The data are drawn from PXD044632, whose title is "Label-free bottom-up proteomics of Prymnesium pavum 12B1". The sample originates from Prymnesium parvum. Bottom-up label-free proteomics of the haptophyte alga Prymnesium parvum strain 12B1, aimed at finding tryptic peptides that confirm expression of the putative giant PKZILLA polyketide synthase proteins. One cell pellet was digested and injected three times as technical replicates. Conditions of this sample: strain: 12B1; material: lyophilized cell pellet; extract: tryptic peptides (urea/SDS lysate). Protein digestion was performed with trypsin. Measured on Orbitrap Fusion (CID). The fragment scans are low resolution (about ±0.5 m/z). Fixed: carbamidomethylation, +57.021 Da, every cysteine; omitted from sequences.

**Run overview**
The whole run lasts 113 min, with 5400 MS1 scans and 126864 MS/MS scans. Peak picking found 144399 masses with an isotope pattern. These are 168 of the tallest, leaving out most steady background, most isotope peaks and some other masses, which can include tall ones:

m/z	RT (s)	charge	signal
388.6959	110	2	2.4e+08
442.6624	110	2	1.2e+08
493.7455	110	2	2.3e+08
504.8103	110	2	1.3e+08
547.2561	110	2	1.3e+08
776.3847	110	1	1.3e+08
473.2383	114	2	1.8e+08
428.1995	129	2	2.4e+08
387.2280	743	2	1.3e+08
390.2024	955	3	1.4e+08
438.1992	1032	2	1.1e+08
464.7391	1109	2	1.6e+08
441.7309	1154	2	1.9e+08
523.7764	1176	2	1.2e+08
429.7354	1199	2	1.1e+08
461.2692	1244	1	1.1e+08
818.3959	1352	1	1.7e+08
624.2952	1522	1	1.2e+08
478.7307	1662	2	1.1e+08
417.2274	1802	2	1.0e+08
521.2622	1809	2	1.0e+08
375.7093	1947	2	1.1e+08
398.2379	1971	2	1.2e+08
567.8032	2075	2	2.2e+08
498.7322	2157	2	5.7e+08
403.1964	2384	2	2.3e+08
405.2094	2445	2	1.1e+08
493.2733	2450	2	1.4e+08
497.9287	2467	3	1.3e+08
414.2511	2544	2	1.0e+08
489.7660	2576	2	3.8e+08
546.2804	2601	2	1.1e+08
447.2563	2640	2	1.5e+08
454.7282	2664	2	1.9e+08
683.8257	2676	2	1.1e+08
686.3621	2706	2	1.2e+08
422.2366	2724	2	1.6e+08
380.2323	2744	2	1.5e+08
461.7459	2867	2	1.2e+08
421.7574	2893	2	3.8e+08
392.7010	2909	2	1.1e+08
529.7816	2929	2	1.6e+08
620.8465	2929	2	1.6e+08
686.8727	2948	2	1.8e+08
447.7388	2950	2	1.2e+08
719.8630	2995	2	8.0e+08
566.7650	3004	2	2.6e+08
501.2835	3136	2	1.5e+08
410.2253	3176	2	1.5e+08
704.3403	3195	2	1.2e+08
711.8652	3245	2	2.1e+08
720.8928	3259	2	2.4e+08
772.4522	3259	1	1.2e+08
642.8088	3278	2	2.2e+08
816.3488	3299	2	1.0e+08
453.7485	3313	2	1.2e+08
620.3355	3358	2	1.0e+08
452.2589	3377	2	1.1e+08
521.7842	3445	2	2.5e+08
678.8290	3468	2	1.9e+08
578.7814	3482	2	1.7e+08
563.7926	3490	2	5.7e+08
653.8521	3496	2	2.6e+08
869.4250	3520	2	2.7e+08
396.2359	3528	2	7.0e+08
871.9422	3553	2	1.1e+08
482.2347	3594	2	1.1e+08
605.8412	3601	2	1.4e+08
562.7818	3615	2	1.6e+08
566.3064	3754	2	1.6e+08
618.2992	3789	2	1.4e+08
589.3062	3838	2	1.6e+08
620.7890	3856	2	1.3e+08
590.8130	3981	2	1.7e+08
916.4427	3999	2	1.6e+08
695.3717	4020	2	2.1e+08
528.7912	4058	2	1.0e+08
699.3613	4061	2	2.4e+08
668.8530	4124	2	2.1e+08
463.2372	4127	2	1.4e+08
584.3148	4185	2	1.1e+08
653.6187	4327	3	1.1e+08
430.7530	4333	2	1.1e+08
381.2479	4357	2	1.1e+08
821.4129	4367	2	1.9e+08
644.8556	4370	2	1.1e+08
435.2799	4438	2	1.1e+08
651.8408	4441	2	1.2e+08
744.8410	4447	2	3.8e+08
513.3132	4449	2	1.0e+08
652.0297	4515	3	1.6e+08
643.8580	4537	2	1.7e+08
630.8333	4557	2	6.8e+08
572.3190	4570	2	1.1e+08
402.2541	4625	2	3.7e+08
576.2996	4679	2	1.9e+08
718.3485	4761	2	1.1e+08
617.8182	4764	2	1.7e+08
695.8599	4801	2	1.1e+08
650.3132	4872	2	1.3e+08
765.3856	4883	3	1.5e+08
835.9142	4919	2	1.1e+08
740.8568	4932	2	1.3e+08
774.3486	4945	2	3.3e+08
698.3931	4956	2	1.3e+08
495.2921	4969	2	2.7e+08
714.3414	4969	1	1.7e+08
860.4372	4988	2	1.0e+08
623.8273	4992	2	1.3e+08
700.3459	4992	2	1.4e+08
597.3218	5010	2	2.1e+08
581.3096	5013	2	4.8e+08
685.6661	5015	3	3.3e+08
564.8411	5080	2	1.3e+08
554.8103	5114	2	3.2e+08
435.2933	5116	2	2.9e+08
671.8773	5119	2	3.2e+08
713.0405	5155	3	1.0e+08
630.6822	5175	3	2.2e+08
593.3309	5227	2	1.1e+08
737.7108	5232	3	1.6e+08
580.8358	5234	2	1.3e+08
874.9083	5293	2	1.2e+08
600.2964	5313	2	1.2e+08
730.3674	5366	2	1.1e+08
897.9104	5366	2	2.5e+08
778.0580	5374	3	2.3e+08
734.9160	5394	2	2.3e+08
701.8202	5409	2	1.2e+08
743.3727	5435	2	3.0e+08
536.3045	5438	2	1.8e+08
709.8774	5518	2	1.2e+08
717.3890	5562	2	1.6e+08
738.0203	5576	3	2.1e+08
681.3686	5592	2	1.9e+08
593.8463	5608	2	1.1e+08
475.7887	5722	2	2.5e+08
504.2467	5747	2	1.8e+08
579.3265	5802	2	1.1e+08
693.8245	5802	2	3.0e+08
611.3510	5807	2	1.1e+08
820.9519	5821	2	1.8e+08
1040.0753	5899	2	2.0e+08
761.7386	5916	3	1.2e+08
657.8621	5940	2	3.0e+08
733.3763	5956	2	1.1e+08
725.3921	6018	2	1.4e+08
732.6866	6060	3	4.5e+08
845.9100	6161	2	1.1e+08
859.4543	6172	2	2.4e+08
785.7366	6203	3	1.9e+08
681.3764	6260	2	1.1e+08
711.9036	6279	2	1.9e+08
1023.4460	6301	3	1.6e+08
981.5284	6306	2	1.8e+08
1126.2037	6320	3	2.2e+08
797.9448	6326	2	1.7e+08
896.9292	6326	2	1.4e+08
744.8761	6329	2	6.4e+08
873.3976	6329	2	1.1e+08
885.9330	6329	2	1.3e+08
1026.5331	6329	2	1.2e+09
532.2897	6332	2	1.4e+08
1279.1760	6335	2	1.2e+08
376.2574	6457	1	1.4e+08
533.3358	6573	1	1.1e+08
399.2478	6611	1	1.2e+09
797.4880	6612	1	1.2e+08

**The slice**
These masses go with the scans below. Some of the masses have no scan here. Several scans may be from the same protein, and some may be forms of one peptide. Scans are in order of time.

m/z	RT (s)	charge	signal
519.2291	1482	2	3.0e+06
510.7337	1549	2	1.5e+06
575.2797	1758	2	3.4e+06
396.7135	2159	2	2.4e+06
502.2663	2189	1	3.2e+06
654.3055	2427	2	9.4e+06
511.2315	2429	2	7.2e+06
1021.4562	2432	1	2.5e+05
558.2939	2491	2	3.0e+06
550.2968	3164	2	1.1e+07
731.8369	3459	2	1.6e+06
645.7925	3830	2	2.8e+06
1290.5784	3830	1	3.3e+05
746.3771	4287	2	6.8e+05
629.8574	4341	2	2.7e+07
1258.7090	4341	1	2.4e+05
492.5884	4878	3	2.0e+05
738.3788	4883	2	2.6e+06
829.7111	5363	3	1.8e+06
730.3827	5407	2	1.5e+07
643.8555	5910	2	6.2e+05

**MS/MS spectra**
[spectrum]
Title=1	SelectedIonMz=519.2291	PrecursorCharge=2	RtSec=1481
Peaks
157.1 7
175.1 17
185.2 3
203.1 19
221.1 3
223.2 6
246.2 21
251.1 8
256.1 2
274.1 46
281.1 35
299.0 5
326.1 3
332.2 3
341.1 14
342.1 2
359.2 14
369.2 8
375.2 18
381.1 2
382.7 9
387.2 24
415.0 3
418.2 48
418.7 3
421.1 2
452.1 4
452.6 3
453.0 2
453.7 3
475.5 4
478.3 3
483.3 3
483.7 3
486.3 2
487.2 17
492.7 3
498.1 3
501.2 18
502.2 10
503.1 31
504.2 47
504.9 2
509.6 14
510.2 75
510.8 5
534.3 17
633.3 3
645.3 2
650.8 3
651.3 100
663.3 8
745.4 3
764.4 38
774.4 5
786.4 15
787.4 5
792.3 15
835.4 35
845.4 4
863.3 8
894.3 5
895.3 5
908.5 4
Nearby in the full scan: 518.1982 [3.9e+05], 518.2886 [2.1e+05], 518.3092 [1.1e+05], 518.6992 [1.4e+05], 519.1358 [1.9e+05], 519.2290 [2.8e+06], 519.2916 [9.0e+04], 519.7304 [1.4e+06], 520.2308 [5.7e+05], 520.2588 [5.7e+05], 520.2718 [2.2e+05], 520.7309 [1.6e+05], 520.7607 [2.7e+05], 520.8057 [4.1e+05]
Interpretation: SDALM[+15.9949]EEAR
Conf.: secure
From: glutamate-1-semialdehyde 2,1-aminomutase (AB1Y20_012004, A0AB34IPD1)
Assignments: 651.3 [y5], 510.2 [p-H2O^2], 418.2 [y7^2], 504.2 [y4], 274.1 [b3], 764.4 [y6], 835.4 [y7], 387.2 [b4], 246.2 [y2], 203.1 [b2], 375.2 [y3], 175.1 [y1 or a2], 487.2 [y4-NH3], 534.3 [b5], 792.3 [b7], 359.2 [a4], 382.7 [y6^2], 369.2 [b4-H2O], 663.3 [b6], 863.3 [b8], 157.1 [y1-H2O], 774.4 [b7-H2O], 845.4 [b8-H2O], 326.1 [y5^2], 185.2 [b2-H2O], 633.3 [y5-H2O], 256.1 [b3-H2O], 486.3 [y4-H2O], 645.3 [b6-H2O]

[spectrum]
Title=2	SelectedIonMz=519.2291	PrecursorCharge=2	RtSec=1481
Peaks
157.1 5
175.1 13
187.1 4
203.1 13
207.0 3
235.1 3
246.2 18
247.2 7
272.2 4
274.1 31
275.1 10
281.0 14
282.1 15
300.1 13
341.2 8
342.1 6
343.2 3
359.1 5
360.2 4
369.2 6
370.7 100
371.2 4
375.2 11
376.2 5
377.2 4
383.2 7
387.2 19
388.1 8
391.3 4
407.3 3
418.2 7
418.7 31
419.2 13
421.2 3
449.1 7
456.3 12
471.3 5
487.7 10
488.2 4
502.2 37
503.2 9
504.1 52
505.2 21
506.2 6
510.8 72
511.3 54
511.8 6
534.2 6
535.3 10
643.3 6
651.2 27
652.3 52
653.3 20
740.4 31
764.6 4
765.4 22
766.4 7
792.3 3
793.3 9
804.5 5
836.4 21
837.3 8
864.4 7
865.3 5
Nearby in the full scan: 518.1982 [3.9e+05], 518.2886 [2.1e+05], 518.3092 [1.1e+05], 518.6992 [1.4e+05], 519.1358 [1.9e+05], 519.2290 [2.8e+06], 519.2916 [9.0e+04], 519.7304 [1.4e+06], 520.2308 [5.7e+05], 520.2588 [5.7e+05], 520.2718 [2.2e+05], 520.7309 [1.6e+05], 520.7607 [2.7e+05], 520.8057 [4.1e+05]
The same precursor as scan 1 and at about the same time. Recurring here: that scan's b4, b5, b7, y2, y3, y4, y5 and y7^2.
Interpretation: SDALM[+15.9949]EEAR
Conf.: secure
From: glutamate-1-semialdehyde 2,1-aminomutase (AB1Y20_012004, A0AB34IPD1)
Assignments: 504.1 [y4], 418.7 [y7^2], 274.1 [b3], 651.2 [y5], 505.2 [y4+i], 387.2 [b4], 246.2 [y2], 175.1 [y1 or a2], 203.1 [b2], 375.2 [y3], 534.2 [b5], 369.2 [b4-H2O], 157.1 [y1-H2O], 792.3 [b7]

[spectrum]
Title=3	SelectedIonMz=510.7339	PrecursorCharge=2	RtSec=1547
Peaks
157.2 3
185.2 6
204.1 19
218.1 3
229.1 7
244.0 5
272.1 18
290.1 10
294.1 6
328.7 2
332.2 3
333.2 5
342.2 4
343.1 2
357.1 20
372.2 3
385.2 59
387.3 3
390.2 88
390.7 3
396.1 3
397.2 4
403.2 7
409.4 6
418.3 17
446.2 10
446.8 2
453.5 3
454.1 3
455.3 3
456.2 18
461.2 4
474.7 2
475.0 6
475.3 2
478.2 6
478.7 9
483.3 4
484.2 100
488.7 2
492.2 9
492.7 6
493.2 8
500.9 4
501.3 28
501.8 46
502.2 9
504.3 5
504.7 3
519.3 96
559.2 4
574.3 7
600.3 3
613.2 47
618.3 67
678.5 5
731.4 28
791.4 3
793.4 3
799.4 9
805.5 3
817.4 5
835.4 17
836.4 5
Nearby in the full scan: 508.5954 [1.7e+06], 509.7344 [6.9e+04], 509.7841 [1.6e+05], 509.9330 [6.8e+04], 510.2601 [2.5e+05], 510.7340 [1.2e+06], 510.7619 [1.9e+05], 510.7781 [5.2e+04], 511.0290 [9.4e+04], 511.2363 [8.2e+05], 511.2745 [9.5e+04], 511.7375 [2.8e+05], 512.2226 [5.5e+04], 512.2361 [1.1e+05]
Interpretation: ECIVEGEGK
Conf.: secure
From: Uncharacterized protein (AB1Y20_001624, A0AB34KE60)
Assignments: 484.2 [b4-H2O], 519.3 [y5], 390.2 [y4], 618.3 [y6], 385.2 [b3-H2O], 613.2 [b5-H2O], 501.8 [p-H2O^2], 501.3 [y5-H2O], 731.4 [y7], 204.1 [y2], 272.1 [b2-H2O], 446.2 [y8^2], 290.1 [b2], 799.4 [b7-H2O], 403.2 [b3], 817.4 [b7], 333.2 [y3], 600.3 [y6-H2O], 372.2 [y4-H2O]

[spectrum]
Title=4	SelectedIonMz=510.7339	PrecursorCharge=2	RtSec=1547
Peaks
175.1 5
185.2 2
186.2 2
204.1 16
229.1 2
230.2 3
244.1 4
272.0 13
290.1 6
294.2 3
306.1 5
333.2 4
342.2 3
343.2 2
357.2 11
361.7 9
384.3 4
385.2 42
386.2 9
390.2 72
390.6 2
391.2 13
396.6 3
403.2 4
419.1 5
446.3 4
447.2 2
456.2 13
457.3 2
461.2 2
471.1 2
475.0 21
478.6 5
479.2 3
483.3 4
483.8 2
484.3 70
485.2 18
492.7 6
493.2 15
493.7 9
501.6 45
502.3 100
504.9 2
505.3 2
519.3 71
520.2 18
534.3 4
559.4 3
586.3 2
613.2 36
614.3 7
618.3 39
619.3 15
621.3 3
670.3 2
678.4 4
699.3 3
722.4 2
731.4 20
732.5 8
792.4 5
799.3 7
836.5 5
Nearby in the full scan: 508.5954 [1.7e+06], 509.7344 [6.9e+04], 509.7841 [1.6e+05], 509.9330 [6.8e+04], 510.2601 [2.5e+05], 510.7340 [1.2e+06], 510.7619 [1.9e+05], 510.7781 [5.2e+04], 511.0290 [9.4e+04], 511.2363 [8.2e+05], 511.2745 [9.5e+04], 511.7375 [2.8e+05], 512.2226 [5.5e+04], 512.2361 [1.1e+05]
The same precursor as scan 3 and at about the same time. Shared peaks include that scan's b2, b3, y2, y3, y4, y5, y6 and y7.
Interpretation: ECIVEGEGK
Conf.: secure
From: Uncharacterized protein (AB1Y20_001624, A0AB34KE60)
Assignments: 390.2 [y4], 519.3 [y5], 484.3 [b4-H2O], 501.6 [p-H2O^2], 385.2 [b3-H2O], 618.3 [y6], 613.2 [b5-H2O], 731.4 [y7], 520.2 [y5+i], 485.2 [b4-H2O+i], 204.1 [y2], 619.3 [y6+i], 272.0 [b2-H2O], 357.2 [y7-H2O^2], 386.2 [b3-H2O+i], 732.5 [y7+i], 799.3 [b7-H2O], 614.3 [b5-H2O+i], 290.1 [b2], 403.2 [b3], 333.2 [y3], 670.3 [b6-H2O]

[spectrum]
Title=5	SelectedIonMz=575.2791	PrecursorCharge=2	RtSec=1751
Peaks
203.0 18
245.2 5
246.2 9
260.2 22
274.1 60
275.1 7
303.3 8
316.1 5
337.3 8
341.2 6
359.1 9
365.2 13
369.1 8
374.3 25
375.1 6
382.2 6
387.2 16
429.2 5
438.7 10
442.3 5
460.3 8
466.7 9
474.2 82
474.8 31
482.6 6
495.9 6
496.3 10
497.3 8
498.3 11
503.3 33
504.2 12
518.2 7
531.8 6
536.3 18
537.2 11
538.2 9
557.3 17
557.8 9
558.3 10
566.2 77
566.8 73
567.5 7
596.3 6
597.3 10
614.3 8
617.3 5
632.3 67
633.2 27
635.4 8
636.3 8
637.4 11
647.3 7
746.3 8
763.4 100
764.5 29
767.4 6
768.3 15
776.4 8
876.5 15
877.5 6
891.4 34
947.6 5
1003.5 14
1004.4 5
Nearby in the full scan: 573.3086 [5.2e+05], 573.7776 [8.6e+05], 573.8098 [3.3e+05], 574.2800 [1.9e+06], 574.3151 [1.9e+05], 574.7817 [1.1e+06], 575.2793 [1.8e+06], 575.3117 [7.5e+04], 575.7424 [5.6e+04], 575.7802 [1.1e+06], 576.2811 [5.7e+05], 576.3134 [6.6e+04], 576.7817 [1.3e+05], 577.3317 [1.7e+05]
Relative to scan 1, the neutral mass is about 112.10 Da heavier. The peaks in common include that scan's b2, b3 and b4. Moved by the same mass, divided by the ion's charge: that scan's y5 to 763.4 (y6 here), y5^2 to 382.2 (y6^2 here), y6 to 876.5 (y7 here), y6^2 to 438.7 (y7^2 here), y7 to 947.6 (y8 here).
Interpretation: SDALMEEARK
Conf.: secure
From: glutamate-1-semialdehyde 2,1-aminomutase (AB1Y20_012004, A0AB34IPD1)
Assignments: 763.4 [y6], 474.2 [y8^2], 566.2 [p-H2O^2], 632.3 [y5], 274.1 [b3], 503.3 [y4], 764.5 [y6+i], 633.2 [y5+i], 374.3 [y3], 203.0 [b2], 387.2 [b4], 876.5 [y7], 1003.5 [b9], 504.2 [y4+i], 438.7 [y7^2], 246.2 [a3], 359.1 [a4], 303.3 [y2], 369.1 [b4-H2O], 614.3 [y5-H2O], 776.4 [b7], 647.3 [b6], 518.2 [b5], 877.5 [y7+i], 382.2 [y6^2], 531.8 [y9^2], 947.6 [y8], 1004.4 [b9+i]

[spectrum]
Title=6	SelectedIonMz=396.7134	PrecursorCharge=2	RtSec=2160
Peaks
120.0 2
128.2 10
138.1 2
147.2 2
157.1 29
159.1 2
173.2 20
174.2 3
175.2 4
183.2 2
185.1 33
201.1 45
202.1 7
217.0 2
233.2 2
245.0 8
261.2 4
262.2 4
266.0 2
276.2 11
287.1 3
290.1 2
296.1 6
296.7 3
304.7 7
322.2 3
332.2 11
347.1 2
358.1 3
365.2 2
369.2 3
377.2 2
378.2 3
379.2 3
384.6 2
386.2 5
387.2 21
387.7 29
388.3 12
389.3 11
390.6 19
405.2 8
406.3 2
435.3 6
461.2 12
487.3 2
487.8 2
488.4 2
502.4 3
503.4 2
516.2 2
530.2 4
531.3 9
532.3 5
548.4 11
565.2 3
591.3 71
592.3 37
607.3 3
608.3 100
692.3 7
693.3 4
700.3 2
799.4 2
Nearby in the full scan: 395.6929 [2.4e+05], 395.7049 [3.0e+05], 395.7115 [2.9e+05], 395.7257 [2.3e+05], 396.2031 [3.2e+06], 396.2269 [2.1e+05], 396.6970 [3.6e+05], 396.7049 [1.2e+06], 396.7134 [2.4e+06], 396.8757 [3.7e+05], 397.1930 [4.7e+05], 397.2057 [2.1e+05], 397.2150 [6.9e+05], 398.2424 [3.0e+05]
Interpretation: ALFEANK
Conf.: probable
From: glutamate-1-semialdehyde 2,1-aminomutase (AB1Y20_012004, A0AB34IPD1)
Assignments: 608.3 [y5], 591.3 [y5-NH3], 592.3 [y5-NH3+i], 185.1 [b2], 157.1 [a2], 387.7 [p-H2O^2], 461.2 [y4 or b4], 332.2 [y3 or b3], 304.7 [y5^2], 532.3 [b5], 261.2 [y2], 147.2 [y1], 120.0 [imm F]

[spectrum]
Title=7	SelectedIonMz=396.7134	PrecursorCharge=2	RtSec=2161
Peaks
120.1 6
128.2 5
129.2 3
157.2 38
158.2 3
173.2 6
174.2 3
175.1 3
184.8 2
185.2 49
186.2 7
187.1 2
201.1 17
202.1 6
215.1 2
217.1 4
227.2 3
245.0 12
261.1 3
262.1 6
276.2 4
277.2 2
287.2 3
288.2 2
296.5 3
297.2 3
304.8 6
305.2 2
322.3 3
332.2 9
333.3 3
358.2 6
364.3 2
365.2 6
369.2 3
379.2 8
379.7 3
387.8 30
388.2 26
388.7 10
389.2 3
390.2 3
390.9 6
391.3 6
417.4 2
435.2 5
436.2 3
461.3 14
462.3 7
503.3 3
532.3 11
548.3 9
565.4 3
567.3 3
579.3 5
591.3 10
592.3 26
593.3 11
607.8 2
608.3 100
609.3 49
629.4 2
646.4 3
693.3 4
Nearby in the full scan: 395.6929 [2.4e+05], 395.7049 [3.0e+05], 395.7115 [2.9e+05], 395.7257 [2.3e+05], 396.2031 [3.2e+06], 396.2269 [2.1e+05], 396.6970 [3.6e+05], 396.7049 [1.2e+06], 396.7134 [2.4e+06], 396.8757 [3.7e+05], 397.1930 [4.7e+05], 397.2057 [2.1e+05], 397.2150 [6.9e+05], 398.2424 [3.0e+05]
The same precursor as scan 6 and at about the same time. Shared peaks include scan 6's b2, b5, y2 and y5.
Interpretation: ALFEANK
Conf.: probable
From: glutamate-1-semialdehyde 2,1-aminomutase (AB1Y20_012004, A0AB34IPD1)
Assignments: 608.3 [y5], 609.3 [y5+i], 185.2 [b2], 157.2 [a2], 387.8 [p-H2O^2], 461.3 [y4 or b4], 532.3 [b5], 591.3 [y5-NH3], 332.2 [y3 or b3], 120.1 [imm F], 646.4 [b6], 261.1 [y2], 629.4 [b6-NH3]

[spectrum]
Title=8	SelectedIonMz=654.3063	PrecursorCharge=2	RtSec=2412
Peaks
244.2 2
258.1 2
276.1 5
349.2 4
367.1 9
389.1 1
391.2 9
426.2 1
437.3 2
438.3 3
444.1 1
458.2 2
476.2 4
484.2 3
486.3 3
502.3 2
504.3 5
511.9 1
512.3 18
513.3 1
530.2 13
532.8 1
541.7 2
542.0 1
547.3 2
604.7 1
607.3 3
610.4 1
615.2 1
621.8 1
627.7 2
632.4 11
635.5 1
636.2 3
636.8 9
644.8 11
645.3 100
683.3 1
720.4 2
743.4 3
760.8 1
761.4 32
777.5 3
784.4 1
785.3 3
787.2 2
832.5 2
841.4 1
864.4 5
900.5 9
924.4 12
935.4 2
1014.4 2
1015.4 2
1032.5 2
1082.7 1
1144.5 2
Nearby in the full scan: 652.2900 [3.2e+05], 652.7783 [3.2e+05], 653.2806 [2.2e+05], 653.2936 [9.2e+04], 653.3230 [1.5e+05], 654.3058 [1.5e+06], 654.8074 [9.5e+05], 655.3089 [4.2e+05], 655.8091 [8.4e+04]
Interpretation: QPGTYEQLDEK
Conf.: secure
From: glutamate-1-semialdehyde 2,1-aminomutase (AB1Y20_012004, A0AB34IPD1)
Assignments: 645.3 [p-H2O^2], 761.4 [y6], 530.2 [b5-NH3], 924.4 [y7], 632.4 [y5], 367.1 [b4-NH3], 391.2 [y3], 900.5 [b8-NH3], 504.3 [y4], 276.1 [y2], 486.3 [y4-H2O], 743.4 [y6-H2O], 1032.5 [b9], 787.2 [b7-NH3], 1144.5 [b10-NH3], 547.3 [b5]

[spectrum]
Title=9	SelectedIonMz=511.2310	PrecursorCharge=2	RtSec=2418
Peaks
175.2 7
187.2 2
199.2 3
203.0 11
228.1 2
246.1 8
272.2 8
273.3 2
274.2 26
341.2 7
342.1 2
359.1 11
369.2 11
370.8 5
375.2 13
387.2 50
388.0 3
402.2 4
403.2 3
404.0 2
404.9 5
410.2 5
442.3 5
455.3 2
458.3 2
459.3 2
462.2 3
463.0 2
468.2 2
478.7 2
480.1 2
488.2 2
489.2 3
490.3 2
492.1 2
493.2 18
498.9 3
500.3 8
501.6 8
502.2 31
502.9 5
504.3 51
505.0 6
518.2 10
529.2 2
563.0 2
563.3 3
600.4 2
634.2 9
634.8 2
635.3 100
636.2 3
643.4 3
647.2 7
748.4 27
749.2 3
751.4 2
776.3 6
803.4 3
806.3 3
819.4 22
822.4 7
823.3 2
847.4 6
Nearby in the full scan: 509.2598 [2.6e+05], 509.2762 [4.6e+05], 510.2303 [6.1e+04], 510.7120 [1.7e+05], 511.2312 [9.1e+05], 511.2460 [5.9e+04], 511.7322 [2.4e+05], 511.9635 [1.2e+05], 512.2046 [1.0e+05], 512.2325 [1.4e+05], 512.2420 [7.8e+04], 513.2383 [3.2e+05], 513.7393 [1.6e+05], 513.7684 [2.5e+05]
Relative to scan 1, the neutral mass is about 16.00 Da lighter. The peaks in common include scan 1's b2, b3, b4, y3 and y4. Moved by the same mass: that scan's b5 to 518.2, b6 to 647.2, b7 to 776.3, b8 to 847.4, y5 to 635.3.
Interpretation: SDALMEEAR
Conf.: secure
From: glutamate-1-semialdehyde 2,1-aminomutase (AB1Y20_012004, A0AB34IPD1)
Assignments: 635.3 [y5], 504.3 [y4], 387.2 [b4], 502.2 [p-H2O^2], 748.4 [y6], 274.2 [b3], 819.4 [y7], 375.2 [y3], 203.0 [b2], 369.2 [b4-H2O], 518.2 [b5], 500.3 [b5-H2O], 647.2 [b6], 776.3 [b7], 847.4 [b8], 410.2 [y7^2], 636.2 [y5+i], 749.2 [y6+i], 228.1 [y2-H2O]

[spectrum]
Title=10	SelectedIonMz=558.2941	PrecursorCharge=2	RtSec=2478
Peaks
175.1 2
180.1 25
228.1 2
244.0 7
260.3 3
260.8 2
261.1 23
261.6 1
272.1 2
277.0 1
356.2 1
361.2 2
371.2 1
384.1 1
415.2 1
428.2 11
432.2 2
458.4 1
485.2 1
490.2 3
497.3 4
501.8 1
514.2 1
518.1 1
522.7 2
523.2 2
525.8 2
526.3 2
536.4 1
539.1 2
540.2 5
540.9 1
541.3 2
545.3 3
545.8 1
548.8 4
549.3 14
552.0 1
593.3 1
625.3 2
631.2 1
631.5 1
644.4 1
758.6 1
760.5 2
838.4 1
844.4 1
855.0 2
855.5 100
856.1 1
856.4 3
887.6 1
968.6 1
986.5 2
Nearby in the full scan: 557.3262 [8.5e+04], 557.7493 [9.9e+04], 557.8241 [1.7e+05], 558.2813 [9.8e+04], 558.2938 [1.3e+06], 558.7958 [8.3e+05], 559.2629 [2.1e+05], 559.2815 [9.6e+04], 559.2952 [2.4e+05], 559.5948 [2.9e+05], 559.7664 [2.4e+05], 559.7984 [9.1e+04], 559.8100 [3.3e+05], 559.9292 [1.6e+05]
Interpretation: IM[+15.9949]PGGVSSPVR
Conf.: secure
From: glutamate-1-semialdehyde 2,1-aminomutase (AB1Y20_012004, A0AB34IPD1)
Assignments: 855.5 [y9], 261.1 [b2], 549.3 [p-H2O^2], 428.2 [y9^2], 244.0 [b2-NH3], 545.3 [y5], 175.1 [y1]

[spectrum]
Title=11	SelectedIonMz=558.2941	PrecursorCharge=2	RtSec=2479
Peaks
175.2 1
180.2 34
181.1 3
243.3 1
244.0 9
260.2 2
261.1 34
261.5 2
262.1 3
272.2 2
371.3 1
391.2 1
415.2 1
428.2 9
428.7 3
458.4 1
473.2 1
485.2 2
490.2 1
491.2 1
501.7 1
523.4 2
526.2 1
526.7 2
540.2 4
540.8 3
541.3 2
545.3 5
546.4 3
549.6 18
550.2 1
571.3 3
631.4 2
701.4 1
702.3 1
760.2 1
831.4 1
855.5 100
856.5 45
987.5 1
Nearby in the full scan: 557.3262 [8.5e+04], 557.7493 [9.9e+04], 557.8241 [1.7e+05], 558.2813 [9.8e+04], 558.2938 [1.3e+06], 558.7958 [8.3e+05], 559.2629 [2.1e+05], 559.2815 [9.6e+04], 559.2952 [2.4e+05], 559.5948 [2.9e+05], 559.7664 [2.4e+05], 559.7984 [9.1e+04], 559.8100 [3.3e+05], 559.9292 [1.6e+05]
The same precursor as scan 10 and at about the same time. The peaks in common include that scan's b2, y5, y9 and y9^2.
Interpretation: IM[+15.9949]PGGVSSPVR
Conf.: secure
From: glutamate-1-semialdehyde 2,1-aminomutase (AB1Y20_012004, A0AB34IPD1)
Assignments: 855.5 [y9], 856.5 [y9+i], 261.1 [b2], 549.6 [p-H2O^2], 244.0 [b2-NH3], 428.2 [y9^2], 545.3 [y5], 571.3 [b6], 371.3 [y3]

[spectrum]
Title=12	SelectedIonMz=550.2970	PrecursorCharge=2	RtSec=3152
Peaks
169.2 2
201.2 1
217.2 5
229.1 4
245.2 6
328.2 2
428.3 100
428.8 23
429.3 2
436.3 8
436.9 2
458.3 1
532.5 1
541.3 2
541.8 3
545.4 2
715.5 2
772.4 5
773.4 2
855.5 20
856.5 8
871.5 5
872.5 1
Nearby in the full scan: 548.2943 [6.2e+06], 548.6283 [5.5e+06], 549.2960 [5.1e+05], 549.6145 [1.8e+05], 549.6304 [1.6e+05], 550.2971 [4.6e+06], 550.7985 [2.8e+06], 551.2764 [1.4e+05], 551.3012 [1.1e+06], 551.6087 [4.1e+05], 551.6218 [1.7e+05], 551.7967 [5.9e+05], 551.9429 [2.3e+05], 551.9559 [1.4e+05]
Compared with scan 10, the neutral mass is about 15.99 Da lighter. The peaks in common include scan 10's y5, y9 and y9^2. Moved by the same mass: that scan's b2 to 245.2.
Interpretation: IMPGGVSSPVR
Conf.: probable
From: glutamate-1-semialdehyde 2,1-aminomutase (AB1Y20_012004, A0AB34IPD1)
Assignments: 428.3 [y9^2], 855.5 [y9], 856.5 [y9+i], 245.2 [b2], 217.2 [a2], 545.4 [y5], 458.3 [y4]

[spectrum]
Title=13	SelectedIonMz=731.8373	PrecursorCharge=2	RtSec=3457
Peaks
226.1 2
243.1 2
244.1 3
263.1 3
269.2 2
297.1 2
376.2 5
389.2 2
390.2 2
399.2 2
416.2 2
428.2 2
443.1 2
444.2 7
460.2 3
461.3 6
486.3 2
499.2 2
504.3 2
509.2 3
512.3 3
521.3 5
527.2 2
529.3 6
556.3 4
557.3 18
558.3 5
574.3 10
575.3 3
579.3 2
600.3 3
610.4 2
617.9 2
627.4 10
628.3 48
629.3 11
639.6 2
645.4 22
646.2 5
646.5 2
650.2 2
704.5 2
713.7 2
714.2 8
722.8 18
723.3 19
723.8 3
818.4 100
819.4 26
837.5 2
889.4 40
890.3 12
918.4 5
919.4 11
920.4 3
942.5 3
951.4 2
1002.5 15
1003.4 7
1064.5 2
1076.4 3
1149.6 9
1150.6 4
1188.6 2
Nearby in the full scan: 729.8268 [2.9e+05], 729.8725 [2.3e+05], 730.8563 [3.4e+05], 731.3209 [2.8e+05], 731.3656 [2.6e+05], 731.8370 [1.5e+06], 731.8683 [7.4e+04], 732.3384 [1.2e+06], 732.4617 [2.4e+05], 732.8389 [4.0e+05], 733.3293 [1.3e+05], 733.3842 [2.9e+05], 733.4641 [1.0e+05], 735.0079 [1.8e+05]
Interpretation: ANGAFLAPAEGCER
Conf.: secure
From: Uncharacterized protein (AB1Y20_001624, A0AB34KE60)
Assignments: 818.4 [y7], 628.3 [b7-NH3], 889.4 [y8], 819.4 [y7+i], 645.4 [b7], 557.3 [b6-NH3], 722.8 [p-H2O^2], 1002.5 [y9], 890.3 [y8+i], 629.3 [b7-NH3+i], 574.3 [b6], 627.4 [b7-H2O], 1149.6 [y10], 1003.4 [y9+i], 444.2 [b5-NH3], 461.3 [b5], 521.3 [y4], 558.3 [b6-NH3+i], 646.2 [b7+i], 556.3 [b6-H2O], 1150.6 [y10+i], 942.5 [b10], 650.2 [y5], 443.1 [b5-H2O], 226.1 [b3-NH3], 243.1 [b3], 297.1 [b4-NH3]

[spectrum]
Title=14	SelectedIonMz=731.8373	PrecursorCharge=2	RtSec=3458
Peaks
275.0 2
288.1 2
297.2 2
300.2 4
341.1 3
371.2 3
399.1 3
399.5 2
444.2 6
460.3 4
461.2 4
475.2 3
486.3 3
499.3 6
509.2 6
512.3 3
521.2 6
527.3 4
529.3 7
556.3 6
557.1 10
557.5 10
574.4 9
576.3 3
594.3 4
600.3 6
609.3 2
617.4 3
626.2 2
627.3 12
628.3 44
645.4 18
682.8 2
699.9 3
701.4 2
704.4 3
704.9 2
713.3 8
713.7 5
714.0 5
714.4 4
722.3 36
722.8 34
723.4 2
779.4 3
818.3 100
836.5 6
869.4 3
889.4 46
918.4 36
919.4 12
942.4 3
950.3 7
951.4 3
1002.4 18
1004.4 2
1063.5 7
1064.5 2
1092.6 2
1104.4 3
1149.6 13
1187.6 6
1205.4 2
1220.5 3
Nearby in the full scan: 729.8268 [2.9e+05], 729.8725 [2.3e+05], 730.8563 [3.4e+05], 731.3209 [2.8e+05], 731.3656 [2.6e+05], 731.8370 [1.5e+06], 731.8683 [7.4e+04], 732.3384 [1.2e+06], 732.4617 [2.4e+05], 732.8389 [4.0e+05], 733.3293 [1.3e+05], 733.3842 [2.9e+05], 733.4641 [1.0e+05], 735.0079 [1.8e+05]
The same precursor as scan 13 and at about the same time. Shared peaks include that scan's b6, b7, b10, y4, y7, y8, y9 and y10.
Interpretation: ANGAFLAPAEGCER
Conf.: probable
From: Uncharacterized protein (AB1Y20_001624, A0AB34KE60)
Assignments: 818.3 [y7], 889.4 [y8], 628.3 [b7-NH3], 722.8 [p-H2O^2], 645.4 [b7], 1002.4 [y9], 1149.6 [y10], 627.3 [b7-H2O], 557.1 [b6-NH3], 574.4 [b6], 444.2 [b5-NH3], 521.2 [y4], 556.3 [b6-H2O], 461.2 [b5], 942.4 [b10], 617.4 [a7], 1220.5 [y11], 297.2 [b4-NH3]

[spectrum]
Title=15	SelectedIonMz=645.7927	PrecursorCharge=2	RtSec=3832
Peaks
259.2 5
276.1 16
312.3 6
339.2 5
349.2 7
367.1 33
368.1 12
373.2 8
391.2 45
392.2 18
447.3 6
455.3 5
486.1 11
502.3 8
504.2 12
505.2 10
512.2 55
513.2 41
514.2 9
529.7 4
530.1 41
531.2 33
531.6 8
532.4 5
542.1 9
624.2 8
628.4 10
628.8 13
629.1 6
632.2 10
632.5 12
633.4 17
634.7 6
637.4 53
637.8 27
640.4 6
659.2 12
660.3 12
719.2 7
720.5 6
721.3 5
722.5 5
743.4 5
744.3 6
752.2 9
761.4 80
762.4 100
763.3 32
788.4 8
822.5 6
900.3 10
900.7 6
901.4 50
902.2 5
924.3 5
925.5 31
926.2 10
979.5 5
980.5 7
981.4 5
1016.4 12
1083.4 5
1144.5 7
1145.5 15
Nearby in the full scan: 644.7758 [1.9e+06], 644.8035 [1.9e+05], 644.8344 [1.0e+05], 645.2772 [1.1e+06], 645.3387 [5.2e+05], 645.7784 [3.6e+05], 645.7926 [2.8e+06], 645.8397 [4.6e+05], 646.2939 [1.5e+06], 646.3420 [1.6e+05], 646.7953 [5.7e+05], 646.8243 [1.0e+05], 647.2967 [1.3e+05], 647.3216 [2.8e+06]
Against scan 8, this peptide measures about 17.03 Da lighter. Shared peaks include that scan's y2, y3, y4, y5, y6 and y7. Shifted by that mass: scan 8's b5 to 530.1.
Interpretation: [-17.0265]-QPGTYEQLDEK
Conf.: secure
From: glutamate-1-semialdehyde 2,1-aminomutase (AB1Y20_012004, A0AB34IPD1)
Assignments: 761.4 [y6], 512.2 [b5-H2O], 391.2 [y3], 530.1 [b5], 367.1 [b4], 276.1 [y2], 659.2 [b6], 632.5 [y5], 368.1 [b4+i], 504.2 [y4], 486.1 [y4-H2O], 900.3 [b8], 542.1 [y9^2], 373.2 [y3-H2O], 502.3 [a5], 349.2 [b4-H2O], 1144.5 [b10], 744.3 [y6-NH3], 743.4 [y6-H2O], 924.3 [y7], 339.2 [a4]

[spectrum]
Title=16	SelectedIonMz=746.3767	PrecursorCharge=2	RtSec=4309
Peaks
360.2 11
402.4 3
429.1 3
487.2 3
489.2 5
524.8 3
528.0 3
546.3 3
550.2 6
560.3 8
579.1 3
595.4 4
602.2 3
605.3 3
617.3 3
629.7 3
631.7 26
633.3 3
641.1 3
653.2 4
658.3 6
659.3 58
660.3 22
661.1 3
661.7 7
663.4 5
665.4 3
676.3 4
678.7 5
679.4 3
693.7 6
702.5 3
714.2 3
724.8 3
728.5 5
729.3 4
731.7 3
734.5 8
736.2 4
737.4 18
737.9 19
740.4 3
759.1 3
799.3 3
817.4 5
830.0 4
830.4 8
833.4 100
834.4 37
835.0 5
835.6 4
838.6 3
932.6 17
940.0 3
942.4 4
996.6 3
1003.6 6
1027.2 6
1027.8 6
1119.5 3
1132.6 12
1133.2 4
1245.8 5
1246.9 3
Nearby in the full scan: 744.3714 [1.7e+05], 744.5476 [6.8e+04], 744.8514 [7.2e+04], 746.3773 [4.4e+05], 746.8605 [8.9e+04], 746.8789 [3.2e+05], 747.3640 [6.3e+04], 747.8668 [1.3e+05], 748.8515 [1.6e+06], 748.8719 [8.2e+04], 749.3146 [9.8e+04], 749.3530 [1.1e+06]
Interpretation: M[+15.9949]VIEAVPSVEM[+15.9949]VR
Conf.: secure
From: glutamate-1-semialdehyde 2,1-aminomutase (AB1Y20_012004, A0AB34IPD1)
Assignments: 833.4 [y7], 659.3 [b6], 834.4 [y7+i], 660.3 [b6+i], 737.4 [p-H2O^2], 932.6 [y8], 1132.6 [y10], 360.2 [b3], 560.3 [b5], 1003.6 [y9], 550.2 [y4], 1245.8 [y11], 489.2 [b4], 942.4 [b9], 1246.9 [y11+i]

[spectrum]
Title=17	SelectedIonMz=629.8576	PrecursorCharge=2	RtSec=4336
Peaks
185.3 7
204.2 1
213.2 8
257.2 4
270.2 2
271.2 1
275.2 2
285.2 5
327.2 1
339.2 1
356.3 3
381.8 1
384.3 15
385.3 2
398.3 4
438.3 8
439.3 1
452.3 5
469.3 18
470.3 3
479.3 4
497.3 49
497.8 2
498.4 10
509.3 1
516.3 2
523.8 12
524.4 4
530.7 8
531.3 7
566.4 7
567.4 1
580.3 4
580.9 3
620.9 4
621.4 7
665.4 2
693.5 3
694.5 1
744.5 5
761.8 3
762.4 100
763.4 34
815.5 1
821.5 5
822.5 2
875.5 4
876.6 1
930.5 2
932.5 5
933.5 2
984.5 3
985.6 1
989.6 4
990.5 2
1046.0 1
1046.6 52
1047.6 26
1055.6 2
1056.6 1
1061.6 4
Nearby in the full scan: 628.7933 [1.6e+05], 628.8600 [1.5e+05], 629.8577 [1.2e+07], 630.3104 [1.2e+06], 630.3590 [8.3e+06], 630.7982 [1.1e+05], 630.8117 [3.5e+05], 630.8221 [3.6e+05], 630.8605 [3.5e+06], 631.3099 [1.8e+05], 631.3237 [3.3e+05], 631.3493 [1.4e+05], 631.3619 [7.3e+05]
Interpretation: VIGGGLPVGAYAGK
Conf.: secure
From: glutamate-1-semialdehyde 2,1-aminomutase (AB1Y20_012004, A0AB34IPD1)
Assignments: 762.4 [y8], 1046.6 [y12], 497.3 [b6], 763.4 [y8+i], 1047.6 [y12+i], 469.3 [a6], 384.3 [b5], 523.8 [y12^2], 438.3 [y4], 213.2 [b2], 185.3 [a2], 932.5 [y10], 744.5 [y8-H2O], 821.5 [b10], 875.5 [y9], 989.6 [y11], 580.3 [y13^2], 479.3 [b6-H2O], 257.2 [y3-H2O], 620.9 [p-H2O^2], 693.5 [b8], 356.3 [a5], 984.5 [b11], 1055.6 [b12], 275.2 [y3], 385.3 [b5+i], 933.5 [y10+i], 990.5 [y11+i], 822.5 [b10+i], 694.5 [b8+i], 876.6 [y9+i], 1056.6 [b12+i], 509.3 [y5], 439.3 [y4+i], 204.2 [y2], 985.6 [b11+i]

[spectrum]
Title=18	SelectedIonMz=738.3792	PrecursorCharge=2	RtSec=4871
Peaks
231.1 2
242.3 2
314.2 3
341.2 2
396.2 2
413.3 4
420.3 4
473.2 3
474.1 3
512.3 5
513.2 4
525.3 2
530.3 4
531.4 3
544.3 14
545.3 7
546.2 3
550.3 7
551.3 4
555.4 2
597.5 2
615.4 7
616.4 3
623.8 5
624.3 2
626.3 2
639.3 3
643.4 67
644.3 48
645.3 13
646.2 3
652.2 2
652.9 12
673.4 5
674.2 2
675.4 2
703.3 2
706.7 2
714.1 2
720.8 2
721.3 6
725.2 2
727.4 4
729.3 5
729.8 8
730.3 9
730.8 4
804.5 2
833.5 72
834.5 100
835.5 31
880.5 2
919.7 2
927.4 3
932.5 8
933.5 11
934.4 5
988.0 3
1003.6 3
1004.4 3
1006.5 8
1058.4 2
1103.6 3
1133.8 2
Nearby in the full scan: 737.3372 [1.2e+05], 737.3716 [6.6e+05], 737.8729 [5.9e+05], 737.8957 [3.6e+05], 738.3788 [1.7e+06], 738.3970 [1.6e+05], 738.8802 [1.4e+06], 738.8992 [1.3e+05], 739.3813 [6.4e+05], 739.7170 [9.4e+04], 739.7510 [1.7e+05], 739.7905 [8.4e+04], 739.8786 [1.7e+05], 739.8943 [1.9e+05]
Against scan 16, the neutral mass is about 16.00 Da lighter. Shared peaks include that scan's y4, y7, y8 and y9. Shifted by that mass: that scan's b4 to 473.2, b5 to 544.3, b6 to 643.4.
Interpretation: MVIEAVPSVEM[+15.9949]VR
Conf.: probable
From: glutamate-1-semialdehyde 2,1-aminomutase (AB1Y20_012004, A0AB34IPD1)
Assignments: 833.5 [y7], 643.4 [b6], 544.3 [b5], 730.3 [p-NH3^2], 932.5 [y8], 550.3 [y4], 615.4 [a6], 473.2 [b4], 1003.6 [y9], 231.1 [b2]

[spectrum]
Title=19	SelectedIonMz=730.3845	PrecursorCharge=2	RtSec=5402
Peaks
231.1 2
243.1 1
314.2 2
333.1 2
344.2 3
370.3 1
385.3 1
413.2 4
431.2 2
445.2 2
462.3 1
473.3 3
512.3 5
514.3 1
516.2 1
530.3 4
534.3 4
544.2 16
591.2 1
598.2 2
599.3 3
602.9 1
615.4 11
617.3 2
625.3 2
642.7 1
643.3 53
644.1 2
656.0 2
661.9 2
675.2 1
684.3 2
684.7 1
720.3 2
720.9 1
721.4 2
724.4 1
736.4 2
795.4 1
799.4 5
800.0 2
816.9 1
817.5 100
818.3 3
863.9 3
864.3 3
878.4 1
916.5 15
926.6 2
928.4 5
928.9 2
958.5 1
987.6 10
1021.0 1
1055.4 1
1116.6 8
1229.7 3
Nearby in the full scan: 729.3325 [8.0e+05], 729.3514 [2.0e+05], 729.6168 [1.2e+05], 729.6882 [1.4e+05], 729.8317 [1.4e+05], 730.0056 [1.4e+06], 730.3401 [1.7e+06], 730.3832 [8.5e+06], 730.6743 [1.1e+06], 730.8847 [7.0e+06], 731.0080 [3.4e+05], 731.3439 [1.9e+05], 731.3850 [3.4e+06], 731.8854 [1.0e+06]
Compared with scan 18, this peptide measures about 15.99 Da lighter. Shared peaks include scan 18's b2, b4, b5 and b6. Moved by the same mass: that scan's y4 to 534.3, y7 to 817.5, y8 to 916.5, y9 to 987.6.
Interpretation: MVIEAVPSVEMVR
Conf.: secure
From: glutamate-1-semialdehyde 2,1-aminomutase (AB1Y20_012004, A0AB34IPD1)
Assignments: 817.5 [y7], 643.3 [b6], 544.2 [b5], 916.5 [y8], 987.6 [y9], 1116.6 [y10], 534.3 [y4], 1229.7 [y11], 473.3 [b4], 818.3 [y7+i], 344.2 [b3], 656.0 [y12-H2O^2], 231.1 [b2], 720.3 [y6], 445.2 [a4], 926.6 [b9], 625.3 [b6-H2O], 644.1 [b6+i]

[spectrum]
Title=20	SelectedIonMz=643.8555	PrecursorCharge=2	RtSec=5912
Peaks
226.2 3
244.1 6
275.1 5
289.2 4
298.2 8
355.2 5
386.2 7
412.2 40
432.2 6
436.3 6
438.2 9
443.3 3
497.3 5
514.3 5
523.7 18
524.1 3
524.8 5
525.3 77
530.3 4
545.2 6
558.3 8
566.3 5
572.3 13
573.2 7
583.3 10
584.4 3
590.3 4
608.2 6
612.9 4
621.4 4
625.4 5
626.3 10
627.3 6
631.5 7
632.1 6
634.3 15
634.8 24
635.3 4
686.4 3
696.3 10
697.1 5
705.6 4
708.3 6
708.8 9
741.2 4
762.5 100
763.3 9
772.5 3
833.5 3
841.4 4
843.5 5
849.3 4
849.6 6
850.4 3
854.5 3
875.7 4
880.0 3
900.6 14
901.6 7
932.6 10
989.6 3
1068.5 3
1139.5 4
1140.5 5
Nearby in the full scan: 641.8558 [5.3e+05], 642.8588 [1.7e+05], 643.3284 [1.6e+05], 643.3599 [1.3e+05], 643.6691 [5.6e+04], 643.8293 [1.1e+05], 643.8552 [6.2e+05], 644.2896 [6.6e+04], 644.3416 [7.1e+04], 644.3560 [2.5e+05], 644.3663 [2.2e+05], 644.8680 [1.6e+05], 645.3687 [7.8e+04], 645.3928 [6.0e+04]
Relative to scan 17, this peptide measures about 28.00 Da heavier. The peaks in common include that scan's y3, y4, y8, y9, y10, y11 and y12^2. Moved by the same mass: that scan's b5 to 412.2, b6 to 525.3, b10 to 849.6.
Interpretation: [+27.9949]-VIGGGLPVGAYAGK
Conf.: probable
From: glutamate-1-semialdehyde 2,1-aminomutase (AB1Y20_012004, A0AB34IPD1)
Assignments: 762.5 [y8], 525.3 [b6], 412.2 [b5], 634.8 [p-H2O^2], 523.7 [y12^2], 932.6 [y10], 438.2 [y4], 298.2 [b3], 849.6 [b10], 355.2 [b4], 275.1 [y3], 566.3 [y6], 1140.5 [b13], 497.3 [a6], 875.7 [y9], 989.6 [y11]

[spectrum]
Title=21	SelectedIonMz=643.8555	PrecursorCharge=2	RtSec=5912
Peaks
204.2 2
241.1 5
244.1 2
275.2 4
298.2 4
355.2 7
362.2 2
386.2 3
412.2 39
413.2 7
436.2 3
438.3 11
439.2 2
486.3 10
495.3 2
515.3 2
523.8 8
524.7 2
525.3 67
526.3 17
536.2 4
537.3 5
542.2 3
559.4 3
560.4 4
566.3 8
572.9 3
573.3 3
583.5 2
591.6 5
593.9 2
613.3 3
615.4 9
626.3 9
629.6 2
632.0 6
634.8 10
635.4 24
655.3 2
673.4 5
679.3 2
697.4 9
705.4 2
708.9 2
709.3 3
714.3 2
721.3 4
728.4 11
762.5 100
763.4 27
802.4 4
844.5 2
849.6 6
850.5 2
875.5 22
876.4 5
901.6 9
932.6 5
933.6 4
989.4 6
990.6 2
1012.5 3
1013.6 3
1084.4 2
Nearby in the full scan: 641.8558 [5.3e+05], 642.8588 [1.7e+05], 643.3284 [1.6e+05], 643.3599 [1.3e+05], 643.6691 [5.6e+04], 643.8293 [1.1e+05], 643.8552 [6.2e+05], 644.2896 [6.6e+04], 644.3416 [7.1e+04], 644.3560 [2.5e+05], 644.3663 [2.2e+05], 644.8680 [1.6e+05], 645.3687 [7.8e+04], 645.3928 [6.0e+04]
Same precursor as scan 20 and at about the same time. Shared peaks include that scan's b10, y3, y4, y6, y8, y9, y10 and y12^2.
Interpretation: [+27.9949]-VIGGGLPVGAYAGK
Conf.: probable
From: glutamate-1-semialdehyde 2,1-aminomutase (AB1Y20_012004, A0AB34IPD1)
Assignments: 762.5 [y8], 525.3 [b6], 412.2 [b5], 763.4 [y8+i], 875.5 [y9], 526.3 [b6+i], 438.3 [y4], 634.8 [p-H2O^2], 523.8 [y12^2], 566.3 [y6], 413.2 [b5+i], 355.2 [b4], 849.6 [b10], 876.4 [y9+i], 932.6 [y10], 241.1 [b2], 275.2 [y3], 298.2 [b3], 1012.5 [b11], 1013.6 [b11+i], 850.5 [b10+i], 204.2 [y2], 439.2 [y4+i], 495.3 [y11^2]

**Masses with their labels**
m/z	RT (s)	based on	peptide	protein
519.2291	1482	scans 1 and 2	SDALM[+15.9949]EEAR	glutamate-1-semialdehyde 2,1-aminomutase (A0AB34IPD1)
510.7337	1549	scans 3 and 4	ECIVEGEGK	Uncharacterized protein (A0AB34KE60)
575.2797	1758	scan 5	SDALMEEARK	glutamate-1-semialdehyde 2,1-aminomutase (A0AB34IPD1)
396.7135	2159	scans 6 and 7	ALFEANK	glutamate-1-semialdehyde 2,1-aminomutase (A0AB34IPD1)
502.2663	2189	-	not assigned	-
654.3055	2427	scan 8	QPGTYEQLDEK	glutamate-1-semialdehyde 2,1-aminomutase (A0AB34IPD1)
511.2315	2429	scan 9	SDALMEEAR	glutamate-1-semialdehyde 2,1-aminomutase (A0AB34IPD1)
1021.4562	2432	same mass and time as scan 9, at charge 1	SDALMEEAR	glutamate-1-semialdehyde 2,1-aminomutase (A0AB34IPD1)
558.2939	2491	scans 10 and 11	IM[+15.9949]PGGVSSPVR	glutamate-1-semialdehyde 2,1-aminomutase (A0AB34IPD1)
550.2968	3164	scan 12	IMPGGVSSPVR	glutamate-1-semialdehyde 2,1-aminomutase (A0AB34IPD1)
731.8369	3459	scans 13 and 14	ANGAFLAPAEGCER	Uncharacterized protein (A0AB34KE60)
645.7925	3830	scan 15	[-17.0265]-QPGTYEQLDEK	glutamate-1-semialdehyde 2,1-aminomutase (A0AB34IPD1)
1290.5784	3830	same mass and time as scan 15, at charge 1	[-17.0265]-QPGTYEQLDEK	glutamate-1-semialdehyde 2,1-aminomutase (A0AB34IPD1)
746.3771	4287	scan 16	M[+15.9949]VIEAVPSVEM[+15.9949]VR	glutamate-1-semialdehyde 2,1-aminomutase (A0AB34IPD1)
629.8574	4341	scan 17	VIGGGLPVGAYAGK	glutamate-1-semialdehyde 2,1-aminomutase (A0AB34IPD1)
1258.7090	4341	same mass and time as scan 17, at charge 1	VIGGGLPVGAYAGK	glutamate-1-semialdehyde 2,1-aminomutase (A0AB34IPD1)
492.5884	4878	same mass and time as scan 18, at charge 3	MVIEAVPSVEM[+15.9949]VR	glutamate-1-semialdehyde 2,1-aminomutase (A0AB34IPD1)
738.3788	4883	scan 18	MVIEAVPSVEM[+15.9949]VR	glutamate-1-semialdehyde 2,1-aminomutase (A0AB34IPD1)
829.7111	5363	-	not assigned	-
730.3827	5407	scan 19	MVIEAVPSVEMVR	glutamate-1-semialdehyde 2,1-aminomutase (A0AB34IPD1)
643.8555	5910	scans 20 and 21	[+27.9949]-VIGGGLPVGAYAGK	glutamate-1-semialdehyde 2,1-aminomutase (A0AB34IPD1)

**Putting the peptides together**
- Scans 1, 2, 5, 6, 7, 8, 9, 10, 11, 12, 15, 16, 17, 18, 19, 20 and 21: 7 peptides of glutamate-1-semialdehyde 2,1-aminomutase (AB1Y20_012004, A0AB34IPD1). These scans cover residues 39-59, 133-145, 224-230, 301-314 and 352-362 of its 460 residues.
- Scans 3, 4, 13 and 14: 2 peptides of Uncharacterized protein (AB1Y20_001624, A0AB34KE60). These scans cover residues 40-48 and 83-96 of its 148 residues.